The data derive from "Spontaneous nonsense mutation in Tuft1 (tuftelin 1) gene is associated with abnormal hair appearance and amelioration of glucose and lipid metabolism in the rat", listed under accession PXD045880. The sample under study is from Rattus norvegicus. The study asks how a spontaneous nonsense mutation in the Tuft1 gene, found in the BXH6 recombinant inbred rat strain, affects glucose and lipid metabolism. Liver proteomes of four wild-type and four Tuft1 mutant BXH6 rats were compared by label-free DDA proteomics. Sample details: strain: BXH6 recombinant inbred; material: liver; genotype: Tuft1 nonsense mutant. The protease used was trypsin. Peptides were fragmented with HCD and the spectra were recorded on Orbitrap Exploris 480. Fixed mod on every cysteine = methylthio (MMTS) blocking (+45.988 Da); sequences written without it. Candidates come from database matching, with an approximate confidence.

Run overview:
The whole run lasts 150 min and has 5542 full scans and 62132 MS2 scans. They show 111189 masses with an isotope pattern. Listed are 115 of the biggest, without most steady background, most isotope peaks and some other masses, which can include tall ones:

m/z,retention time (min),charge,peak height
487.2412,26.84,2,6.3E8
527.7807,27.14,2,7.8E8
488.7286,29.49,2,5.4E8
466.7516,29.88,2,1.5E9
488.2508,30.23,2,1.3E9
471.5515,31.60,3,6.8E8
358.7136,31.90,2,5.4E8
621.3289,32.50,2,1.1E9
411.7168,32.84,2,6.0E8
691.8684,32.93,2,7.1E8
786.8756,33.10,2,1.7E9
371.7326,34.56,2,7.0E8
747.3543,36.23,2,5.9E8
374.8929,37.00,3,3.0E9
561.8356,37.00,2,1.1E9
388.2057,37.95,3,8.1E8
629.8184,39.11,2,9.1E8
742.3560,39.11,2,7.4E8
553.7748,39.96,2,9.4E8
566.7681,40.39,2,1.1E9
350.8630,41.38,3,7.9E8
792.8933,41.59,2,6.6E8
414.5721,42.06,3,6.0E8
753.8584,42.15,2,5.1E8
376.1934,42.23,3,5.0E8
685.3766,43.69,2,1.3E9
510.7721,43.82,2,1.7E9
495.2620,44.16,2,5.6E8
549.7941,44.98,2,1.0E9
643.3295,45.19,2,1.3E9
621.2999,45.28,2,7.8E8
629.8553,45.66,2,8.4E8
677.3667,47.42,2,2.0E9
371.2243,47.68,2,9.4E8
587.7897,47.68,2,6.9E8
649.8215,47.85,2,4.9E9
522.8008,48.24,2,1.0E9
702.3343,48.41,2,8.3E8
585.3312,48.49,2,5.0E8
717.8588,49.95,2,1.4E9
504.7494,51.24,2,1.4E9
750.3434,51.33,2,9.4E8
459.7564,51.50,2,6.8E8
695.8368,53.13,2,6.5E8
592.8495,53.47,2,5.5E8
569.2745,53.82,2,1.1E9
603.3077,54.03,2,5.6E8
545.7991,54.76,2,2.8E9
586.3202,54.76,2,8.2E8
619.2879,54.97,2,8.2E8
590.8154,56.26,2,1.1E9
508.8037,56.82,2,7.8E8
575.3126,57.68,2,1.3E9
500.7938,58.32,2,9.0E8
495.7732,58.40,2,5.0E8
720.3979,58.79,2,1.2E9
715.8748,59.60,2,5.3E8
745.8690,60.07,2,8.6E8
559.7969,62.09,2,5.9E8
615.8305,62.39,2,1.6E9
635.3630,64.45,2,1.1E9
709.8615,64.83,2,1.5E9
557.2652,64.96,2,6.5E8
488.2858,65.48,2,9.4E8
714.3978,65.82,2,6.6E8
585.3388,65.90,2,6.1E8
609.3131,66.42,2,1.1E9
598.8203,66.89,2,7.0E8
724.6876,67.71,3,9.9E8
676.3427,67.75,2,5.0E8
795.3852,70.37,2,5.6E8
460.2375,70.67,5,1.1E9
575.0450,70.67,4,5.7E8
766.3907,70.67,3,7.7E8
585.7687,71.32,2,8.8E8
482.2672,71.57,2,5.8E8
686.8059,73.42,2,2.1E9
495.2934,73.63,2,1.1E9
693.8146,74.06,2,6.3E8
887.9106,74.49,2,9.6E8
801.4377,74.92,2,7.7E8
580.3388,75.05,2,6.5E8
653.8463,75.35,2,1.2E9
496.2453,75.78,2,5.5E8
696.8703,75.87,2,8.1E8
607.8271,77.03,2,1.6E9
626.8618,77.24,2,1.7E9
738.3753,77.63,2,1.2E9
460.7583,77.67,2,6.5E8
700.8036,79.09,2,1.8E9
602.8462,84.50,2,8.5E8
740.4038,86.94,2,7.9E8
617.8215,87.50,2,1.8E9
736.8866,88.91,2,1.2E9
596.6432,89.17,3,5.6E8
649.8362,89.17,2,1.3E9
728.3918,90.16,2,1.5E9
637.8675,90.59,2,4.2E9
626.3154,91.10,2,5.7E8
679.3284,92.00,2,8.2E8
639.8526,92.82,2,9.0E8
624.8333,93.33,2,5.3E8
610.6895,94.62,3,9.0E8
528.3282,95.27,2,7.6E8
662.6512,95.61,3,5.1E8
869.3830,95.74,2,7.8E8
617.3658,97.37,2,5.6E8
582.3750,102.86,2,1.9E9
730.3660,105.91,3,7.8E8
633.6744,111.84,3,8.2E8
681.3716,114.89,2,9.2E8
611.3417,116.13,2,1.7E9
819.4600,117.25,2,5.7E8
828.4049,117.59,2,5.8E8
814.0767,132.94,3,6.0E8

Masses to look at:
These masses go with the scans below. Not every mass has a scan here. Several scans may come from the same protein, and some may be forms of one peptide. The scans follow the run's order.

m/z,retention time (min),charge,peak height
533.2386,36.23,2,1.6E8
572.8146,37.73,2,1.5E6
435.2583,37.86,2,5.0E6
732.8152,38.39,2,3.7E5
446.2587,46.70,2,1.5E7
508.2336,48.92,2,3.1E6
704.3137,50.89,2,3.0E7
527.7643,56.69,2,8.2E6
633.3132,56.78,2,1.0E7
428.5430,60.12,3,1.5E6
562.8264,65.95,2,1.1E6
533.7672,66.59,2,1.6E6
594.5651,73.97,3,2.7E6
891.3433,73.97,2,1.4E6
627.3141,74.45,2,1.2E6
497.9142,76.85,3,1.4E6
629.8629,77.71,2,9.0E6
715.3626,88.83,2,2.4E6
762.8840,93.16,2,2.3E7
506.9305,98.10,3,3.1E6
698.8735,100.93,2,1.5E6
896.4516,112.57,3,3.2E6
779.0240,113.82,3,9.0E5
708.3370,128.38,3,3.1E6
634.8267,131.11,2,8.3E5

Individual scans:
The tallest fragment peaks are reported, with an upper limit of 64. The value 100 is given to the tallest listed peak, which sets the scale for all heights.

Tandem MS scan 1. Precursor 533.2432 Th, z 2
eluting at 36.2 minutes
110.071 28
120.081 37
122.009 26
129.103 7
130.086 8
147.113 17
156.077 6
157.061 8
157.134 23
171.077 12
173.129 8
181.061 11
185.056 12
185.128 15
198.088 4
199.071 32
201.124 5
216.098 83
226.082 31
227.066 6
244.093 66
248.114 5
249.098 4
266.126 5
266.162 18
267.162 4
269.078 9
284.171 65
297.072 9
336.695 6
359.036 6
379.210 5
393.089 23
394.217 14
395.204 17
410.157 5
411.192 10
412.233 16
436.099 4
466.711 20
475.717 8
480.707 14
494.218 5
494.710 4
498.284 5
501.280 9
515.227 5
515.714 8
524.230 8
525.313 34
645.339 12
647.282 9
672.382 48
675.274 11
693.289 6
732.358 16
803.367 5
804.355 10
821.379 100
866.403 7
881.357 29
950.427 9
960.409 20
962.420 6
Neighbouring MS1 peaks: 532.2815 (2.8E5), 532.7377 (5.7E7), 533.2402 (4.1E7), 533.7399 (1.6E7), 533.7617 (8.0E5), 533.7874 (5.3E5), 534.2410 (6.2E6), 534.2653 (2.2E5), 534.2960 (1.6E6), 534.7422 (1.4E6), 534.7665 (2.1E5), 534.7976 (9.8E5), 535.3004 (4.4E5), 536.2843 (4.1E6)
Peak annotations: 157.134 a2, 185.128 b2, 501.280 y4, 524.230 p-H2O++, 645.339 y6, 732.358 y7, 881.357 y8
Shortlist:
* ALCSGSPTQR: likely
Protein: Thymidine phosphorylase (Tymp, Q5FVR2), if the peptide is right

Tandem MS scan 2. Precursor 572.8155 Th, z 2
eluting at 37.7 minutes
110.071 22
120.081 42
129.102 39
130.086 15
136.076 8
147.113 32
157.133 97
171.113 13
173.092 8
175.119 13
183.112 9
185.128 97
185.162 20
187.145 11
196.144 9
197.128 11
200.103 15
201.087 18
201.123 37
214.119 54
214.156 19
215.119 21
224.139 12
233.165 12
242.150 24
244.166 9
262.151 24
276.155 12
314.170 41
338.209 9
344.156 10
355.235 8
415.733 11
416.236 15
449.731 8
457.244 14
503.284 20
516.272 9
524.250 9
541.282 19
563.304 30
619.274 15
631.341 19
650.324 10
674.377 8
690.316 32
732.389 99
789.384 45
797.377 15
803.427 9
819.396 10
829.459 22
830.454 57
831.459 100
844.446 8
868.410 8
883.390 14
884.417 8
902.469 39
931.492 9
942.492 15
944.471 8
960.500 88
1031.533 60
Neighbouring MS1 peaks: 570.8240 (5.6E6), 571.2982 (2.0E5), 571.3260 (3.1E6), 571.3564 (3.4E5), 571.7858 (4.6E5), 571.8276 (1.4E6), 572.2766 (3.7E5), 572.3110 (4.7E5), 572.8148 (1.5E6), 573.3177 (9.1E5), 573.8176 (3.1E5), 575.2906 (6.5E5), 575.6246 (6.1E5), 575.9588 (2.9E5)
Peak annotations: 129.102 y1-H2O, 130.086 y1-NH3, 147.113 y1, 157.133 a2, 173.092 internal AE-CO, 183.112 internal VT-H2O, 185.128 b2, 201.087 internal AE, 201.123 internal VT, 276.155 y2, 314.170 b3, 344.156 internal TQN, 416.236 y7++, 457.244 internal TQNI, 503.284 y4, 516.272 y9++, 631.341 y5, 732.389 y6, 831.459 y7, 942.492 y8-H2O, 960.500 y8, 1031.533 y9
Shortlist:
* LAEVTQNIEK: near certain
Protein: Formin-binding protein 1 (Fnbp1, Q8R511)

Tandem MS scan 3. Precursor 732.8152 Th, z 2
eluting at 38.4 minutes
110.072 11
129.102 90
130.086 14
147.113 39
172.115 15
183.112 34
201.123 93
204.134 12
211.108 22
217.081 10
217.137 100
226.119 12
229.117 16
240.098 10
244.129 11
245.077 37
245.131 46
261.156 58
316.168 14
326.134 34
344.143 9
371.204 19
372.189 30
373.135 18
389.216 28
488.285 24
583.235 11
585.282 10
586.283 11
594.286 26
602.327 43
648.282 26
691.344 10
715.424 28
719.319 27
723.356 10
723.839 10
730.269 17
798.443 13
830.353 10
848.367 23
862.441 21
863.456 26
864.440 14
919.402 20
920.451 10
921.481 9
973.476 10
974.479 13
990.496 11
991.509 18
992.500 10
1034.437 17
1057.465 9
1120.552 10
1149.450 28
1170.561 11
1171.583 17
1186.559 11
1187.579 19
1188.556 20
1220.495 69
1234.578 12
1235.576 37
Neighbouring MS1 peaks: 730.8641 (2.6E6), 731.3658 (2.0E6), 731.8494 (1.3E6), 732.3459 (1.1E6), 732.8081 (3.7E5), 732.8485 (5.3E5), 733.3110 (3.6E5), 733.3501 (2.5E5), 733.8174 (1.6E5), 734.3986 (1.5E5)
Peak annotations: 129.102 y1-H2O, 130.086 y1-NH3, 147.113 y1, 217.137 a2, 245.131 b2, 316.168 b3, 373.135 internal ADDA, 648.282 y6, 719.319 y7, 830.353 y8-H2O, 848.367 y8, 919.402 y9, 1034.437 y10, 1149.450 y11, 1220.495 y12
Shortlist:
* MLADDAEAGAEDEK: near certain
Protein: Zinc finger CCCH-type containing 4 (Zc3h4, A0A8I6G746)
Apparently also in the isolation window: EVDEQM[+15.9949]LNVQNK [z=2] - 229.117 b2, 261.156 y2, 344.143 b3, 389.216 y3, 488.285 y4, 602.327 y5, 862.441 y7, 1234.578 y10

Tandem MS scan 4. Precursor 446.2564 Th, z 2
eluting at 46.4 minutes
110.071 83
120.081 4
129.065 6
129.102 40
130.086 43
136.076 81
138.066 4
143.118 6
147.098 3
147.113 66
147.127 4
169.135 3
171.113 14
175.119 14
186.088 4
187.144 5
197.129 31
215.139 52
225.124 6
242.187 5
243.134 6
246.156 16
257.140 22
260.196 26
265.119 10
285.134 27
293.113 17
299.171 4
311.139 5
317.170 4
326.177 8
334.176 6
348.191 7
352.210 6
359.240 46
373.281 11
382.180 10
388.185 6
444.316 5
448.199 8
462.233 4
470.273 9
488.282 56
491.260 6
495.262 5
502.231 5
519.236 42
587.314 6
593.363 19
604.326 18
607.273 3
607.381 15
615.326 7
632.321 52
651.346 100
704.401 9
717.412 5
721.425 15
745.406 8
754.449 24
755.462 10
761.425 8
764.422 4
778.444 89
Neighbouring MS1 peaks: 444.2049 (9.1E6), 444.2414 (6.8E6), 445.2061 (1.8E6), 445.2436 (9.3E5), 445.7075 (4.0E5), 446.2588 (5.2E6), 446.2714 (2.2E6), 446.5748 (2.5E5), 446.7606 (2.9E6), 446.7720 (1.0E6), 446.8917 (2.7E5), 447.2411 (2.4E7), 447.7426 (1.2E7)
Peak annotations: 110.071 Imm-H, 120.081 Imm-F, 129.102 y1-H2O, 130.086 y1-NH3, 136.076 Imm-Y, 147.113 y1, 242.187 y2-H2O, 257.140 a2, 260.196 y2, 285.134 b2, 311.139 internal FY, 348.191 internal YAL, 373.281 y3, 444.316 y4, 448.199 b3, 495.262 internal FYAL, 519.236 b4, 604.326 a5, 607.381 y5, 632.321 b5, 717.412 a6, 745.406 b6, 754.449 y6
Shortlist:
* HFYALLK: near certain
Protein: 2-oxoadipate dehydrogenase complex component E1 (Dhtkd1, Q4KLP0)

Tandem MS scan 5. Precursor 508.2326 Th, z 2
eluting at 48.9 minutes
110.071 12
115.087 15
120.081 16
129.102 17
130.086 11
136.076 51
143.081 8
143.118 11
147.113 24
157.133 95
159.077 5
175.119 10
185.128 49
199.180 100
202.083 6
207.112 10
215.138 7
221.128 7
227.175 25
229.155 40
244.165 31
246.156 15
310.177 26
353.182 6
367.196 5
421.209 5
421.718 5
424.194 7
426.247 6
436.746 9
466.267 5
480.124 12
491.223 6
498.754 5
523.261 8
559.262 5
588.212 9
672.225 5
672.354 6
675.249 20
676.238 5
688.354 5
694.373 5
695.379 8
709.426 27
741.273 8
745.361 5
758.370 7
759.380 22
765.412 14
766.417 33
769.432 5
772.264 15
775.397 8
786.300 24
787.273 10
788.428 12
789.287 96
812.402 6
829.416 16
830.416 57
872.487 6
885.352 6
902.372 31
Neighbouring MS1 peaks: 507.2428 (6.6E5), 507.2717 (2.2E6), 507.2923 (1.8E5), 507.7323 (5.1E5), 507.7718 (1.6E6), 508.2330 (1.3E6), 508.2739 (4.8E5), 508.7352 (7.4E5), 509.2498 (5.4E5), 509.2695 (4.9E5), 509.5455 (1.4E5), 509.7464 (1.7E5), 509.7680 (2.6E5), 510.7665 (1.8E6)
Peak annotations: 129.102 y1-H2O, 130.086 y1-NH3, 136.076 Imm-Y, 147.113 y1, 199.180 a2, 227.175 b2, 310.177 y2, 421.209 y3-H2O, 480.124 internal NSCE, 588.212 y4, 675.249 y5, 772.264 y6-NH3, 789.287 y6, 885.352 y7-NH3, 902.372 y7
Shortlist:
* LLNSCEYK: near certain
Protein: T-kininogen 2 (P08932) (or a close relative)

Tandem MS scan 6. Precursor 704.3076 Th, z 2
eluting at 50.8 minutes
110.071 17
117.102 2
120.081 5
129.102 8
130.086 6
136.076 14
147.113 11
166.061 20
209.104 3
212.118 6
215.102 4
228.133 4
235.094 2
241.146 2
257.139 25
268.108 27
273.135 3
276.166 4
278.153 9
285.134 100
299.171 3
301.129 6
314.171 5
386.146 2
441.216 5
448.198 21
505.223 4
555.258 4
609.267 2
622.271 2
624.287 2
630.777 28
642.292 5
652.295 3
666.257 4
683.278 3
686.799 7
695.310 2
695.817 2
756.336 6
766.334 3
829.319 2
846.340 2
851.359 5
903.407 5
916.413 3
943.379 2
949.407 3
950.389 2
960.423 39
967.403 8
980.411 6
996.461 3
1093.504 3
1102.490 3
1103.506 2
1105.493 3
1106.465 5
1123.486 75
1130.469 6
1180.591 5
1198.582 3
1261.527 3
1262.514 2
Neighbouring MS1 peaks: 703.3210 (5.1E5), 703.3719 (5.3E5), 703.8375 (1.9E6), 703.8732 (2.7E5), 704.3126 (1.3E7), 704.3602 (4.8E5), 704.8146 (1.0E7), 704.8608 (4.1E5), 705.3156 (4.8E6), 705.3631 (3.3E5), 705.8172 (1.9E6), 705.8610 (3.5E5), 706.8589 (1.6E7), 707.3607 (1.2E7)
Peak annotations: 110.071 Imm-H, 120.081 Imm-F, 129.102 y1-H2O, 130.086 y1-NH3, 136.076 Imm-Y, 147.113 y1, 257.139 a2, 273.135 internal HY-CO, 278.153 y2, 285.134 b2, 301.129 internal HY, 441.216 y3, 448.198 b3, 505.223 b4, 555.258 y4, 624.287 y5-H2O, 630.777 y10++, 642.292 y5, 652.295 b5, 695.310 p-H2O++, 695.817 p-H2O++ iso1, 756.336 y6, 766.334 b6, 903.407 y7, 950.389 b8-NH3, 960.423 y8, 967.403 b8, 1106.465 y9-NH3, 1123.486 y9, 1130.469 b9
Shortlist:
* FHYGFNSNYMK: very likely
Protein: Epoxide hydrolase 1 (Ephx1, P07687)

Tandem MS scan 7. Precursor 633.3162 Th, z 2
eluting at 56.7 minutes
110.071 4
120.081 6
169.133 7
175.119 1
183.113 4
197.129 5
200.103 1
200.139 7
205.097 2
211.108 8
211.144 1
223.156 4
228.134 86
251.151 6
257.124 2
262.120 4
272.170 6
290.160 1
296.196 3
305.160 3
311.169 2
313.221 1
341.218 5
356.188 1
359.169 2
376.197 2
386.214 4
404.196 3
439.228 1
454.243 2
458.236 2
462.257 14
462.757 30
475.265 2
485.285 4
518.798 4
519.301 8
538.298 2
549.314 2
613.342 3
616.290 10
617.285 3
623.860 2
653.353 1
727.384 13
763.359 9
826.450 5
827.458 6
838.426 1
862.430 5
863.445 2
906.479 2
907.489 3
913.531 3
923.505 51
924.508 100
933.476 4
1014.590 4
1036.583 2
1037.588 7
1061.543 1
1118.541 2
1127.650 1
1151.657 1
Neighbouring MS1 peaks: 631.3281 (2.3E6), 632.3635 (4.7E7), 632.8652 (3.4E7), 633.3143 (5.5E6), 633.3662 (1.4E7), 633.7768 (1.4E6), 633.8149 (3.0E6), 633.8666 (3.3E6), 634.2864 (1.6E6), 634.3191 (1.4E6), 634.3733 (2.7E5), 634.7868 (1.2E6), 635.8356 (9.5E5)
Peak annotations: 120.081 Imm-F, 205.097 b2, 262.120 b3, 376.197 a5, 404.196 b5, 458.236 y8-H2O++, 616.290 y5, 763.359 y6, 862.430 y7, 933.476 y8, 1061.543 y10, 1118.541 y11
Shortlist:
* FGGAAVFPDQEK: very likely
Protein: Thymidine phosphorylase (Tymp, Q5FVR2)
Apparently also in the isolation window: LNIPVNQVNPR [z=2] - 175.119 y1, 228.134 b2, 272.170 y2, 341.218 b3, 386.214 y3, 485.285 y4, 613.342 y5, 727.384 y6, 826.450 y7, 923.505 y8, 1036.583 y9

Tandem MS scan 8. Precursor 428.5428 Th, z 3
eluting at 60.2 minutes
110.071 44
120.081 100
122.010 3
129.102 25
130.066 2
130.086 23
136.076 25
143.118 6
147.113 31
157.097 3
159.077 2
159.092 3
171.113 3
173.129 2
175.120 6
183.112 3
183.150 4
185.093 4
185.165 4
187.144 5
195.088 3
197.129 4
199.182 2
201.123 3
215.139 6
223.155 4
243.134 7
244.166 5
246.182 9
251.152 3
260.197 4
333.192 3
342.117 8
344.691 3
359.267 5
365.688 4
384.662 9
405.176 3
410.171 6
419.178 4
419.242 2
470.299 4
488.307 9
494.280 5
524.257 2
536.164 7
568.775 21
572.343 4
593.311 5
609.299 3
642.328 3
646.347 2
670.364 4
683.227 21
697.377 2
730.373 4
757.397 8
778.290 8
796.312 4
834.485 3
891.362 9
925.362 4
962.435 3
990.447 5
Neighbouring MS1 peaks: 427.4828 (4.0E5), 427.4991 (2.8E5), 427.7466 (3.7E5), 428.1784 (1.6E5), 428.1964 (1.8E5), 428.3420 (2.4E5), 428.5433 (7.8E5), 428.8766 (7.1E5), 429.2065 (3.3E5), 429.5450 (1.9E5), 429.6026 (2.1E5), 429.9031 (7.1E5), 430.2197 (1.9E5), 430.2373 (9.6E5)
Peak annotations: 120.081 Imm-F, 129.102 y1-H2O, 130.086 y1-NH3, 147.113 y1, 215.139 internal IE-CO, 243.134 internal IE, 246.182 y2, 342.117 b5++, 359.267 y3, 470.299 y4-H2O, 488.307 y4, 494.280 y8++, 568.775 y9++, 683.227 b5, 796.312 b6, 925.362 b7
Shortlist:
* FCRDDIELVK: near certain
Protein: Integrin beta-3 (Itgb3, Q8R2H2)

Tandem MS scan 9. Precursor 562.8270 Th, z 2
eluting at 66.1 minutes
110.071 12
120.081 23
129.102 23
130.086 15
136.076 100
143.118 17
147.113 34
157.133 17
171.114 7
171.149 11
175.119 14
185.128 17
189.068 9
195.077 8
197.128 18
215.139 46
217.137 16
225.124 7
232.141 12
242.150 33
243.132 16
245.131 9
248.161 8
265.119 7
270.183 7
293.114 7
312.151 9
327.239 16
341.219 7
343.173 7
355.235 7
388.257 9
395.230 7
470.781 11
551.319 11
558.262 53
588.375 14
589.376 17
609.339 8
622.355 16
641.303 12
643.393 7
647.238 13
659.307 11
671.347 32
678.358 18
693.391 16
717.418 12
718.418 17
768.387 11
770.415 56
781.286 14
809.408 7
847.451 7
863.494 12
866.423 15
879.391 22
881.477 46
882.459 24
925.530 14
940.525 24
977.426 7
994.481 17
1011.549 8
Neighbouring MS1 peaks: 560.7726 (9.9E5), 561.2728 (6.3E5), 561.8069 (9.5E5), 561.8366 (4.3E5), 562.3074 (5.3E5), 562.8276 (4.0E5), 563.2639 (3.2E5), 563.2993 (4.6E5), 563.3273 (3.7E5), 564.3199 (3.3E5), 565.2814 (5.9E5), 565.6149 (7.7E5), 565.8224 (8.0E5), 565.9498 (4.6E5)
Peak annotations: 157.133 a2, 175.119 y1, 185.128 b2, 232.141 y2, 242.150 b3, 270.183 internal GIV, 327.239 a4, 341.219 internal AGIV, 355.235 b4, 558.262 y5, 671.347 y6, 770.415 y7, 940.525 y9, 1011.549 y10
Shortlist:
* LAGIVLPNDGR: near certain
Protein: Integrin beta-3 (Itgb3, Q8R2H2)

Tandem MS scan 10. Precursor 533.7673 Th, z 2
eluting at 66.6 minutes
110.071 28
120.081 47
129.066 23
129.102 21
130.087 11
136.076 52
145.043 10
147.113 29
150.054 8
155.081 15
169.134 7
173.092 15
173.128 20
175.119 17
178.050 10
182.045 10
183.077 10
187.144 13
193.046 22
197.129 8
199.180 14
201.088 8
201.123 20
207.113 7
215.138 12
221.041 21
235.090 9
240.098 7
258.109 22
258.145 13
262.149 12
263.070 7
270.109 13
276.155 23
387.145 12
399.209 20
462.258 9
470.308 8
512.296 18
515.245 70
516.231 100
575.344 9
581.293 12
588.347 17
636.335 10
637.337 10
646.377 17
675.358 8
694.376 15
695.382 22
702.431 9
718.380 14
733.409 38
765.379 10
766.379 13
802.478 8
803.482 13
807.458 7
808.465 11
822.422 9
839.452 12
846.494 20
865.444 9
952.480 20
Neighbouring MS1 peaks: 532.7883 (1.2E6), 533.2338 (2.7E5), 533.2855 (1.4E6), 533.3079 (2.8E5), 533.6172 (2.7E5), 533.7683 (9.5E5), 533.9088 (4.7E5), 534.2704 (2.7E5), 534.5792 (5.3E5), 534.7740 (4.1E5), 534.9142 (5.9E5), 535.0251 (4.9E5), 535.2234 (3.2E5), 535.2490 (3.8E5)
Peak annotations: 129.102 y1-H2O, 130.087 y1-NH3, 147.113 y1, 193.046 a2, 221.041 b2, 462.258 y4, 575.344 y5, 646.377 y6, 733.409 y7, 846.494 y8
Shortlist:
* ACLSALSEVK: very likely
* ACLSALSVEK: long shot
Protein: Phosphatidylinositol 4-kinase alpha (Pi4ka, O08662)
Apparently also in the isolation window: GAEILADTFK [z=2] - 129.066 b2, 258.109 b3, 581.293 y5, 694.376 y6, 807.458 y7

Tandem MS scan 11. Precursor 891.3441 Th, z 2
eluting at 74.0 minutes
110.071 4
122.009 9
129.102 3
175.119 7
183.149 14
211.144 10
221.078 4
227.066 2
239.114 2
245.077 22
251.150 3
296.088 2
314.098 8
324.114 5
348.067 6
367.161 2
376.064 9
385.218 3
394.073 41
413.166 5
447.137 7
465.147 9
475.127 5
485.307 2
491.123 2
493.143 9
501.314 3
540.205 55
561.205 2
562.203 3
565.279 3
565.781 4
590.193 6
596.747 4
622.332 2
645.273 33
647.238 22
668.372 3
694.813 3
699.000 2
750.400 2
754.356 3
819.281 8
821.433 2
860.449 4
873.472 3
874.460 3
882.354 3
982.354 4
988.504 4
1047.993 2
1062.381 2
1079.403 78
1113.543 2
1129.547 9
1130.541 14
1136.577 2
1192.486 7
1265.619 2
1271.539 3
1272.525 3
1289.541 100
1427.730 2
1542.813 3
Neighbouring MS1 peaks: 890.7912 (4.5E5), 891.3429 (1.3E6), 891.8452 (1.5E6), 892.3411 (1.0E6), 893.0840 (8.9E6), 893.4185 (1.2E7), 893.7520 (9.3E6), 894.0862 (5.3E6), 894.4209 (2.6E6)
Peak annotations: 110.071 Imm-H, 175.119 y1, 183.149 internal PL-CO, 211.144 internal PL, 227.066 b2-H2O, 245.077 b2, 324.114 y2, 376.064 b3-H2O, 394.073 b3, 465.147 a4, 475.127 b4-H2O, 493.143 b4, 540.205 y9++, 562.203 a5, 590.193 b5, 596.747 y10++, 645.273 y11++, 647.238 y5, 694.813 y12++, 819.281 y7, 982.354 y8, 1062.381 y9-NH3, 1079.403 y9, 1192.486 y10, 1271.539 y11-H2O, 1289.541 y11
Shortlist:
* EDCVPLPYGDHGECR: near certain
Protein: T-kininogen 2 (P08932)

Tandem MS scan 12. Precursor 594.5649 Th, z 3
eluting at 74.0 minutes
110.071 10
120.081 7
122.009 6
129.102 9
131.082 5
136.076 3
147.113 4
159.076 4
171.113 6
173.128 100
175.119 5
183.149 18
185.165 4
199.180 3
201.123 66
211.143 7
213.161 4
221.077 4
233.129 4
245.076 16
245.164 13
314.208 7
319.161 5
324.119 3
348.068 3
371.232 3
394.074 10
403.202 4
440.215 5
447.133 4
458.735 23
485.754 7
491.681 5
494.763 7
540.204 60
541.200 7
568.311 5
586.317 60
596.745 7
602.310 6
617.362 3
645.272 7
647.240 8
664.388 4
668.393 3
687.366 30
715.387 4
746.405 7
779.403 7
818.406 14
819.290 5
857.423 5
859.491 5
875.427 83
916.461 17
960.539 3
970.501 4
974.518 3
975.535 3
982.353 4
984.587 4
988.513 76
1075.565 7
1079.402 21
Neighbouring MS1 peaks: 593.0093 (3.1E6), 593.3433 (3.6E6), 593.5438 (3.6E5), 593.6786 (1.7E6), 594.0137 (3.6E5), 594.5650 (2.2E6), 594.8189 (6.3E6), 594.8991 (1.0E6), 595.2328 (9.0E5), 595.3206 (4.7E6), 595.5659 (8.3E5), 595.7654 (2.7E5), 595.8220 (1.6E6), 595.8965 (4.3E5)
The same neutral mass as scan 11, in a different charge state and at about the same time. The peaks in common include that scan's y2, y5, y7, y8, y9, y9++, y10++ and y11++.
Peak annotations: 110.071 Imm-H, 136.076 Imm-Y, 175.119 y1, 245.076 b2, 324.119 y2, 394.074 b3, 491.681 y8++, 540.204 y9++, 596.745 y10++, 645.272 y11++, 647.240 y5, 819.290 y7, 982.353 y8, 1079.402 y9
Shortlist:
* EDCVPLPYGDHGECR: near certain
Protein: T-kininogen 2 (P08932)

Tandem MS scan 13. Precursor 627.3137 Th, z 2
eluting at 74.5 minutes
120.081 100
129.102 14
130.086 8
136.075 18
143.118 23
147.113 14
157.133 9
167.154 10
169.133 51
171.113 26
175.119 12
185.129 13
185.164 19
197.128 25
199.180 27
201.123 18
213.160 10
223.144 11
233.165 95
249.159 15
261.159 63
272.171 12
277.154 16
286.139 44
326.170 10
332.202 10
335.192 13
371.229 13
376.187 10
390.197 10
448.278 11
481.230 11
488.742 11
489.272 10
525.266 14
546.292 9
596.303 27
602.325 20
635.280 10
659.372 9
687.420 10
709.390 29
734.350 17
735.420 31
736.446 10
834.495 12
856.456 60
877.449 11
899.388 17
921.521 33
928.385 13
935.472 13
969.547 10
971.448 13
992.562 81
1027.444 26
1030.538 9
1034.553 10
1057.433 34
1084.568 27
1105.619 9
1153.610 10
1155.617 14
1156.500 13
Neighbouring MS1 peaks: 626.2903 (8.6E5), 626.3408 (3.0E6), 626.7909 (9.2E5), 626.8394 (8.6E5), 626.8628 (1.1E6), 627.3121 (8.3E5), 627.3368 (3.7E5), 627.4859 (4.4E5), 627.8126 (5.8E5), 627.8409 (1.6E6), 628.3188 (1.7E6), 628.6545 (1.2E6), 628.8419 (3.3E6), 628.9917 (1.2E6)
Peak annotations: 120.081 Imm-F, 175.119 y1, 199.180 a2, 489.272 y4, 899.388 y7, 1027.444 y8
Shortlist:
* IIQNCFLSNR: likely
Protein: Phosphatidylinositol 4-kinase alpha (Pi4ka, O08662), if the peptide is right
Apparently also in the isolation window: VADIFLASQYK [z=2] - 147.113 y1, 171.113 b2, 286.139 b3, 525.266 y4, 546.292 b5, 596.303 y5, 659.372 b6, 709.390 y6, 856.456 y7, 1084.568 y9

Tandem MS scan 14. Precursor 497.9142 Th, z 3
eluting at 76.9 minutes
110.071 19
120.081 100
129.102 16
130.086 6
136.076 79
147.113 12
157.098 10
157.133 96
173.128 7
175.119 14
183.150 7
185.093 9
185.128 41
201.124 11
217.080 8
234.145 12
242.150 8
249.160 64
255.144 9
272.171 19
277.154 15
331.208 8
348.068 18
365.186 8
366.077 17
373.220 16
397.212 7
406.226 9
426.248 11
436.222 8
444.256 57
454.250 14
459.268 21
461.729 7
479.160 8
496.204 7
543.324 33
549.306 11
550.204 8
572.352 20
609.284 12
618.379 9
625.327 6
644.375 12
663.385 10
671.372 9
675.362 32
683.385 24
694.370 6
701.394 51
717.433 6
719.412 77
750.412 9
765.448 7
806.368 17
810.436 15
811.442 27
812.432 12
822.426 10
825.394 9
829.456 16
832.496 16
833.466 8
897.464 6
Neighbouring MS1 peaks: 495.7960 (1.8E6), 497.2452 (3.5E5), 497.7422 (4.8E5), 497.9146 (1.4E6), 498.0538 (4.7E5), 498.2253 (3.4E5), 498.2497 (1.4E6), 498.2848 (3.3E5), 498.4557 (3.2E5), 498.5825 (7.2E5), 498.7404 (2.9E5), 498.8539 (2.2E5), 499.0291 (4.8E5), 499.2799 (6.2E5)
Peak annotations: 157.133 a2, 175.119 y1, 185.128 b2, 255.144 y2-NH3, 272.171 y2, 348.068 internal CSE-H2O, 366.077 internal CSE, 373.220 y3, 406.226 y8-H2O++, 426.248 y4-H2O, 444.256 y4, 479.160 internal LCSE, 543.324 y5, 550.204 b5, 644.375 y6, 683.385 y7-H2O, 701.394 y7, 811.442 y8-H2O, 812.432 y8-NH3, 829.456 y8
Shortlist:
* ALCSELQGTVATPR: near certain
Protein: Mannose-binding protein C (Mbl2, P08661)

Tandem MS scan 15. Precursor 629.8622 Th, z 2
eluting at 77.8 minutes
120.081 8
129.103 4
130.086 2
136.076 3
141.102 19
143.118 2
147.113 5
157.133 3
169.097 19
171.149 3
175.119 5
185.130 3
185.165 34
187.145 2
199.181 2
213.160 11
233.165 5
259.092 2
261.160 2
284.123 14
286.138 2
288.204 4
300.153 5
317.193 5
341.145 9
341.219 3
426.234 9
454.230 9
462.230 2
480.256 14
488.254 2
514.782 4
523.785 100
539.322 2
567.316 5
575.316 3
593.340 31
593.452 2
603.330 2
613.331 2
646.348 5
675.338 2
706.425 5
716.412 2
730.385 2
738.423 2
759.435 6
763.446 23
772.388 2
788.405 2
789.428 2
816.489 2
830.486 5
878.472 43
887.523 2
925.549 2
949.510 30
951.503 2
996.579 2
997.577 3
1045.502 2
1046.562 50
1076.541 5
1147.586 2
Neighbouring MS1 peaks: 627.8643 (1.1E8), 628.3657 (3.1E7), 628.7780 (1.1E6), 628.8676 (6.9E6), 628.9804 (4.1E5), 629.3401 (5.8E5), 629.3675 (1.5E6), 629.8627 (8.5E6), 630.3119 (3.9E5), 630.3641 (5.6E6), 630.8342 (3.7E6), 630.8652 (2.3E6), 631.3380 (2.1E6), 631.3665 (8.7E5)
Peak annotations: 136.076 Imm-Y, 141.102 internal PA-CO, 169.097 internal PA, 175.119 y1, 185.165 a2, 213.160 b2, 284.123 internal PAD, 286.138 internal DGI, 317.193 y3, 341.145 internal PADG, 454.230 internal PADGI, 480.256 y4, 514.782 y10-H2O++, 523.785 y10++, 567.316 internal PADGIL, 593.340 y5, 706.425 y6, 763.446 y7, 878.472 y8, 949.510 y9, 1046.562 y10
Shortlist:
* LVPADGILYAAR: near certain
Protein: Thymidine phosphorylase (Tymp, Q5FVR2)

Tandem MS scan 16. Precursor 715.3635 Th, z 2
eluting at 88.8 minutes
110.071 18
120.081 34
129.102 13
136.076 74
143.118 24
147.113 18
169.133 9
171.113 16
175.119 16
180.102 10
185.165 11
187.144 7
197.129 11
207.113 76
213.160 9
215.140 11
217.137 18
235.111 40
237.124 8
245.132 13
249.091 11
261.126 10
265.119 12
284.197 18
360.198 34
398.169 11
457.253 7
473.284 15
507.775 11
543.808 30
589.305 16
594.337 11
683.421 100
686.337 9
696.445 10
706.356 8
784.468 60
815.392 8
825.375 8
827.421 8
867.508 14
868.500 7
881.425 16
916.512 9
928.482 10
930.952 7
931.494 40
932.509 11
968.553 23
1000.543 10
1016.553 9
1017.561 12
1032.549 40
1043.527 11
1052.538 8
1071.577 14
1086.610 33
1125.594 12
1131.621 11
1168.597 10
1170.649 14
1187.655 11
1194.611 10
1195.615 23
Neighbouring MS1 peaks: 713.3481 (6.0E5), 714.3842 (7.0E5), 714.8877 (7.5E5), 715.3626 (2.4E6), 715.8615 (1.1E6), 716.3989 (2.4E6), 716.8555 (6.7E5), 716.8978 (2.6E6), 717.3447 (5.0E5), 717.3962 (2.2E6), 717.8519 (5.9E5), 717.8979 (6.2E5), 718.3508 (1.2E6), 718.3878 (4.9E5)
Peak annotations: 120.081 Imm-F, 136.076 Imm-Y, 143.118 internal LG-CO, 171.113 internal LG, 175.119 y1, 207.113 a2, 235.111 b2, 237.124 internal YT-CO, 249.091 internal TM[+15.9949], 265.119 internal YT, 284.197 internal LLG, 360.198 y3, 398.169 b3, 457.253 y8-H2O++, 473.284 y4, 507.775 y9-H2O++, 589.305 y10-H2O++, 683.421 y6, 706.356 p-H2O++, 784.468 y7, 867.508 y8-CH4SO, 931.494 y8, 968.553 y9-CH4SO, 1032.549 y9, 1131.621 y10-CH4SO, 1195.615 y10
Shortlist:
* SFYTM[+15.9949]TPLLGQR: near certain
Protein: Epoxide hydrolase 1 (Ephx1, P07687)

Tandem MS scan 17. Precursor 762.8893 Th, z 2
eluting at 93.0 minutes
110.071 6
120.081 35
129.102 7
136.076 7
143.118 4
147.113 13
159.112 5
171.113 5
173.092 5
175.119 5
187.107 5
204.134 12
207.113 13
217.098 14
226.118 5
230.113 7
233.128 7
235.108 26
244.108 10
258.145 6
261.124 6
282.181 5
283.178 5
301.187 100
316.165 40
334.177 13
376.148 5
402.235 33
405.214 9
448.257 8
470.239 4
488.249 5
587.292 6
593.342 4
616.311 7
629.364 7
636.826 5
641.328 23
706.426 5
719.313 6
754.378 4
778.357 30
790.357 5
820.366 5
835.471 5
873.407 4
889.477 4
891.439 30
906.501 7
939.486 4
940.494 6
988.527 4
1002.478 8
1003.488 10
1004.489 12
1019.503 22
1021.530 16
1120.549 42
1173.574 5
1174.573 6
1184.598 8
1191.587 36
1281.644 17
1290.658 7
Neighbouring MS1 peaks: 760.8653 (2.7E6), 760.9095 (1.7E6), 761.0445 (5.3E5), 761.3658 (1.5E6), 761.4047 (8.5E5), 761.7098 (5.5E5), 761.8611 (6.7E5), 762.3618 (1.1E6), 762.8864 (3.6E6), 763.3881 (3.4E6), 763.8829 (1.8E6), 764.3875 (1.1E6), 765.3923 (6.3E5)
Peak annotations: 120.081 Imm-F, 129.102 y1-H2O, 143.118 internal VA-CO, 147.113 y1, 171.113 internal VA, 173.092 internal AT, 187.107 y2-NH3, 204.134 y2, 207.113 a2, 217.098 b2-H2O, 230.113 internal TQ, 235.108 b2, 258.145 internal SVA, 283.178 y3-H2O, 301.187 y3, 316.165 b3-H2O, 334.177 b3, 402.235 y4, 405.214 b4, 488.249 b5-H2O, 587.292 y11-H2O++, 616.311 b6-H2O, 629.364 y6, 636.826 y12-H2O++, 778.357 y7, 891.439 y8, 1002.478 y9-NH3, 1003.488 y9-NH3 iso1, 1019.503 y9, 1120.549 y10, 1173.574 y11-H2O, 1174.573 y11-H2O iso1, 1191.587 y11, 1290.658 y12
Shortlist:
* FSVATQICNITPGK: very likely
Protein: T-kininogen 2 (P08932) (or a close relative)

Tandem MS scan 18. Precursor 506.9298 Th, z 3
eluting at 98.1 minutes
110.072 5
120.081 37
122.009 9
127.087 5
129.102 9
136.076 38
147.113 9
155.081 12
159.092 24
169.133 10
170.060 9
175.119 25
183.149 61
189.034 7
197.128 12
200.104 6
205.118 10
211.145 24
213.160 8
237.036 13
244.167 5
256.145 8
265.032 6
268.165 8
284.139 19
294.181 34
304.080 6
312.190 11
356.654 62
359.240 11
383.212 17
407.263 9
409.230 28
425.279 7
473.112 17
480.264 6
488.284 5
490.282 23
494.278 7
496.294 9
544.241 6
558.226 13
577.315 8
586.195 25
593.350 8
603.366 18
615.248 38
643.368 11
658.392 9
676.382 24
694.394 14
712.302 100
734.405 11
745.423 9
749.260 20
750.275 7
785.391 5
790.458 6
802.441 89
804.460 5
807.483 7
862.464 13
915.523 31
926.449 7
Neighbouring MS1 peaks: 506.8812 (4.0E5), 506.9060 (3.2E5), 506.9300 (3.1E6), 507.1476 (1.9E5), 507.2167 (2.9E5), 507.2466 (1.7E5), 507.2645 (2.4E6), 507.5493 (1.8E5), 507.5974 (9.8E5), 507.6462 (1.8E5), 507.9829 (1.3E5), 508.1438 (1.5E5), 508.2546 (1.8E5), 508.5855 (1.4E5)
Peak annotations: 175.119 y1, 200.104 b2, 359.240 y3, 488.284 y9++, 490.282 y4, 544.241 b5, 603.366 y5, 734.405 y6, 785.391 b8, 862.464 y8
Shortlist:
* AQDTQIGAMLMAIR: very likely
Protein: Thymidine phosphorylase (Tymp, Q5FVR2)

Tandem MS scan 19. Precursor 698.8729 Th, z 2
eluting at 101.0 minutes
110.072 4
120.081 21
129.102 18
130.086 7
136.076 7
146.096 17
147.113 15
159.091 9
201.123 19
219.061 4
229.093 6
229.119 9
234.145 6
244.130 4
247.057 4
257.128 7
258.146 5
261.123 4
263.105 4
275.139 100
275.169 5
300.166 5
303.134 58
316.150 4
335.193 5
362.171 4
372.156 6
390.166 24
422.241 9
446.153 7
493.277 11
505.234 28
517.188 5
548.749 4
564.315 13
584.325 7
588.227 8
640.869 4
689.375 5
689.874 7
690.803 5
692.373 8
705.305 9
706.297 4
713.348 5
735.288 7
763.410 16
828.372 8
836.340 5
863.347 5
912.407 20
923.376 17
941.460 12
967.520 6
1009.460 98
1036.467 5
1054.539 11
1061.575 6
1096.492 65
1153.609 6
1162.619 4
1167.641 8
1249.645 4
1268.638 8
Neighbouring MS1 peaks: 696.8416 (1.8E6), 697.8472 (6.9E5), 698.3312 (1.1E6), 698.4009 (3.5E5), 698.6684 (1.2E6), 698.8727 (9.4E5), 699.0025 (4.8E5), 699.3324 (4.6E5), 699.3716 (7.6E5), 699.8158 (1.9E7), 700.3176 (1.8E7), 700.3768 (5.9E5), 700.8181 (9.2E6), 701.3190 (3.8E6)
Peak annotations: 136.076 Imm-Y, 244.130 b2, 689.874 p-H2O++, 713.348 y5, 828.372 y6, 941.460 y7, 1054.539 y8, 1153.609 y9, 1268.638 y10
Shortlist:
* KDVIIDLLCYR: very likely
Protein: 2-oxoadipate dehydrogenase complex component E1 (Dhtkd1, Q4KLP0)

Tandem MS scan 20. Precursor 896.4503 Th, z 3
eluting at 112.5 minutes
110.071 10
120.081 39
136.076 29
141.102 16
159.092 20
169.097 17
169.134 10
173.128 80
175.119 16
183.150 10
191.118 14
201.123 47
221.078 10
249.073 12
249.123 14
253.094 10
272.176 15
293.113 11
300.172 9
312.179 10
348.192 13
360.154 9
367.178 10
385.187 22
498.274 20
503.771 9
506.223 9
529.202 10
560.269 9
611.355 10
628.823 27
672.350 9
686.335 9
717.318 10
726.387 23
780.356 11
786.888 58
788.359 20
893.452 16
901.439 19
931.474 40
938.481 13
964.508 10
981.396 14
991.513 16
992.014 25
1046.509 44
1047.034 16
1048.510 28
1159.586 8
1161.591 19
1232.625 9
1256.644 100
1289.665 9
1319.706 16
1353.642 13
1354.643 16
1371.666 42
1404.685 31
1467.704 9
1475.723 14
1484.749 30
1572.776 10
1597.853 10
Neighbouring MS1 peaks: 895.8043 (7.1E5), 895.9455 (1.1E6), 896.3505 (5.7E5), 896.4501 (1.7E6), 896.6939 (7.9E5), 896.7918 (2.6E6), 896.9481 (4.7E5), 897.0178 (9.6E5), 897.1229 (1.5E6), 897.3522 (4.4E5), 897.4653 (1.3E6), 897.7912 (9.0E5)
Peak annotations: 110.071 Imm-H, 120.081 Imm-F, 159.092 Imm-W, 173.128 a2, 175.119 y1, 201.123 b2, 249.123 internal FT, 272.176 internal WI-CO, 300.172 internal WI, 312.179 y2, 348.192 b3, 367.178 internal PTW-H2O, 385.187 internal PTW, 498.274 internal PTWI, 506.223 internal FTEQ, 560.269 b5-H2O, 611.355 internal PTWII, 628.823 y11++, 686.335 y12++, 726.387 internal PTWIID, 931.474 y8, 991.513 y17++, 992.014 y17++ iso1, 1046.509 y9, 1047.034 y18-NH3++, 1159.586 y10, 1256.644 y11, 1354.643 y12-NH3, 1371.666 y12, 1484.749 y13
Shortlist:
* TVFTEQPTWIIDPIDGTTNFVHR: near certain
Protein: Inositol monophosphatase 1 (Impa1, P97697)

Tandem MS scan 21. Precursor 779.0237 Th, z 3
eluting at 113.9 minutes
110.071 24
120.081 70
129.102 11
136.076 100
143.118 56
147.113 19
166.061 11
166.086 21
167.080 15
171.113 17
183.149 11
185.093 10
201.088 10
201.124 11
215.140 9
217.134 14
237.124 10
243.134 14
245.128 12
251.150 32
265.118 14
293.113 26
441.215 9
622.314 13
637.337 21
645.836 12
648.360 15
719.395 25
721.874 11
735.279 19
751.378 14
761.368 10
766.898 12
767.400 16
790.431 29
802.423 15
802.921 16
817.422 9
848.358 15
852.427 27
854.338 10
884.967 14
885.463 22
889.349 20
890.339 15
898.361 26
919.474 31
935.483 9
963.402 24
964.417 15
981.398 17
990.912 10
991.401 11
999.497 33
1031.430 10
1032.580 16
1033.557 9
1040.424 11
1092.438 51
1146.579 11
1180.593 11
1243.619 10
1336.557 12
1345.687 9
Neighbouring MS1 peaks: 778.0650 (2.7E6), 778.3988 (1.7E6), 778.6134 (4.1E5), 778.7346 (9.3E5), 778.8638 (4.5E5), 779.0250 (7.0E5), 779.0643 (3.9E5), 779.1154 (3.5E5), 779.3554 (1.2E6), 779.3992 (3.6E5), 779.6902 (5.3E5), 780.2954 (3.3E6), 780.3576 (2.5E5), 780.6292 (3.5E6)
Peak annotations: 110.071 Imm-H, 120.081 Imm-F, 129.102 y1-H2O, 136.076 Imm-Y, 147.113 y1, 441.215 y3, 622.314 y10++, 637.337 y5, 735.279 b6, 751.378 y6, 848.358 b7, 852.427 y7, 963.402 b8, 999.497 y8, 1092.438 b9, 1146.579 y9, 1243.619 y10, 1336.557 b11
Shortlist:
* [-17.0265]-QWGHNELDEPFFTNPVMYK: near certain
Protein: 2-oxoadipate dehydrogenase complex component E1 (Dhtkd1, Q4KLP0)

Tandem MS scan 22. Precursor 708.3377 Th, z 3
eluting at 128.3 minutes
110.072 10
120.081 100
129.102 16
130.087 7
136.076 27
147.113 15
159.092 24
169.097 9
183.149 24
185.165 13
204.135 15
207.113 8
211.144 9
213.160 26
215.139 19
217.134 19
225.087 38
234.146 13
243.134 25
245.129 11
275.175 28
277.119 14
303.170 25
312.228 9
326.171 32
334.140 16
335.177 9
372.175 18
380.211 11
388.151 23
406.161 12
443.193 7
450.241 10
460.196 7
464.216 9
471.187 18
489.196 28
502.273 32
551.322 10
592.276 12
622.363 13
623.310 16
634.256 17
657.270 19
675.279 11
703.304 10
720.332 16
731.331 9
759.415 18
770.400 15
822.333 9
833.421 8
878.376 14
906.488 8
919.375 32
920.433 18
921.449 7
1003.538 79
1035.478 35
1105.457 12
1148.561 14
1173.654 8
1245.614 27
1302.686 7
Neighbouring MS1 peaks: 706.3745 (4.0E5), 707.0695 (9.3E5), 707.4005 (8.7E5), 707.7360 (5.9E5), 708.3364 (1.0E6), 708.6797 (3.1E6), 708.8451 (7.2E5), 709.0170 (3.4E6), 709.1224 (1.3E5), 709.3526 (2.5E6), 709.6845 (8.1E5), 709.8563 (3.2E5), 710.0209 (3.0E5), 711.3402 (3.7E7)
Peak annotations: 120.081 Imm-F, 129.102 y1-H2O, 130.087 y1-NH3, 147.113 y1, 204.135 y2, 215.139 a2, 243.134 b2, 326.171 internal PLD, 335.177 y3, 372.175 b3, 464.216 y4, 592.276 y5, 623.310 y11++, 634.256 b5, 703.304 y6-NH3, 720.332 y6, 833.421 y7, 878.376 b7, 1035.478 y9, 1148.561 y10, 1245.614 y11
Shortlist:
* LEELCPFPLDSLQQEMGK: near certain
Protein: 2-oxoadipate dehydrogenase complex component E1 (Dhtkd1, Q4KLP0)

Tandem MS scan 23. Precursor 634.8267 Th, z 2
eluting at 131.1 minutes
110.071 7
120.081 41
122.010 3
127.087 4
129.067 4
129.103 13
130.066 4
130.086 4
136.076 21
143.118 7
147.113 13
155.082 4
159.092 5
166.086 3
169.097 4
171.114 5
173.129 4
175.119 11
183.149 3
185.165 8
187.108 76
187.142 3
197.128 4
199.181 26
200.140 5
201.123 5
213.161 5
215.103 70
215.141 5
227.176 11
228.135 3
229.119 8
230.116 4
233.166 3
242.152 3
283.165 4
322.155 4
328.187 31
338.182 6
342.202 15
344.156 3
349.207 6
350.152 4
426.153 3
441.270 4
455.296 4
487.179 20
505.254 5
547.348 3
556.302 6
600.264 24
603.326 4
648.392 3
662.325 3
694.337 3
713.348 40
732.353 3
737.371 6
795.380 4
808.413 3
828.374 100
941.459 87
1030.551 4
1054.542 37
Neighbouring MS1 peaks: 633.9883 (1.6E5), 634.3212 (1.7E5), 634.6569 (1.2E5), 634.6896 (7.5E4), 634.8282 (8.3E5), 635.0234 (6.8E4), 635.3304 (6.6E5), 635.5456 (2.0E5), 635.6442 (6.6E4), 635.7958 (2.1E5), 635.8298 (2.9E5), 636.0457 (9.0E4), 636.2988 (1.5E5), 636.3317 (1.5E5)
Against scan 19, this peptide measures about 128.09 Da lighter. The peaks in common include scan 19's y5, y6, y7 and y8.
Peak annotations: 136.076 Imm-Y, 175.119 y1, 185.165 internal VI-CO, 187.108 a2, 199.181 internal II-CO, 201.123 internal ID-CO, 213.161 internal VI, 215.103 b2, 227.176 internal II, 229.119 internal ID, 328.187 b3, 338.182 y2, 342.202 internal IID, 426.153 internal LCY, 441.270 b4, 487.179 y3, 556.302 b5, 600.264 y4, 713.348 y5, 828.374 y6, 941.459 y7, 1054.542 y8
Shortlist:
* DVIIDLLCYR: near certain
Protein: 2-oxoadipate dehydrogenase complex component E1 (Dhtkd1, Q4KLP0)

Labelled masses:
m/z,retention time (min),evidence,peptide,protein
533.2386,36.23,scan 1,ALCSGSPTQR (uncertain),"Tymp, if the peptide is right"
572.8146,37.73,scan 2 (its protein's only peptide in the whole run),LAEVTQNIEK,Fnbp1 (rests on one peptide)
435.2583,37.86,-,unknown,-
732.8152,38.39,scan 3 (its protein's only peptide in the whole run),MLADDAEAGAEDEK,Zc3h4 (rests on one peptide)
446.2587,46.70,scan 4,HFYALLK,Dhtkd1
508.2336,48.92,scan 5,LLNSCEYK,T-kininogen 2 (P08932) (or a close relative)
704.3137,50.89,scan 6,FHYGFNSNYMK,Ephx1
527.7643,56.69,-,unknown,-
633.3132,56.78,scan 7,FGGAAVFPDQEK,Tymp
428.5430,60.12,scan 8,FCRDDIELVK,Itgb3
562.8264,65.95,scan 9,LAGIVLPNDGR,Itgb3
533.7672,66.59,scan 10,ACLSALSEVK,Pi4ka
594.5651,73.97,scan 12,EDCVPLPYGDHGECR,T-kininogen 2 (P08932)
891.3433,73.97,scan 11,EDCVPLPYGDHGECR,T-kininogen 2 (P08932)
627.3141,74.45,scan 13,IIQNCFLSNR (uncertain),"Pi4ka, if the peptide is right"
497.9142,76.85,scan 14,ALCSELQGTVATPR,Mbl2
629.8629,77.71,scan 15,LVPADGILYAAR,Tymp
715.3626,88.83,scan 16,SFYTM[+15.9949]TPLLGQR,Ephx1
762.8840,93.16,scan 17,FSVATQICNITPGK,T-kininogen 2 (P08932) (or a close relative)
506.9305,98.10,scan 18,AQDTQIGAMLMAIR,Tymp
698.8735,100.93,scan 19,KDVIIDLLCYR,Dhtkd1
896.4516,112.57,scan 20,TVFTEQPTWIIDPIDGTTNFVHR,Impa1
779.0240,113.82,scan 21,[-17.0265]-QWGHNELDEPFFTNPVMYK,Dhtkd1
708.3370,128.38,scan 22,LEELCPFPLDSLQQEMGK,Dhtkd1
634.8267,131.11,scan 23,DVIIDLLCYR,Dhtkd1

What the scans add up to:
- Scans 4, 19, 21, 22 and 23: 5 peptides of 2-oxoadipate dehydrogenase complex component E1 (Dhtkd1, Q4KLP0). These scans cover residues 421-450, 812-818 and 835-852 of its 920 residues.
- Scans 5, 11, 12 and 17: 3 peptides of T-kininogen 2 (P08932). These scans cover residues 118-131, 215-229 and 400-407 of its 430 residues. 2 of the peptides could also come from a close relative.
- Scans 6 and 16: 2 peptides of Epoxide hydrolase 1 (Ephx1, P07687). These scans cover residues 81-91 and 256-267 of its 455 residues.
- Scans 7, 15 and 18: 3 peptides of Thymidine phosphorylase (Tymp, Q5FVR2). These scans cover residues 59-72, 184-195 and 229-240 of its 476 residues. Scan 1 may belong here too.
- Scans 8 and 9: 2 peptides of Integrin beta-3 (Itgb3, Q8R2H2). These scans cover residues 287-297 and 659-668 of its 787 residues.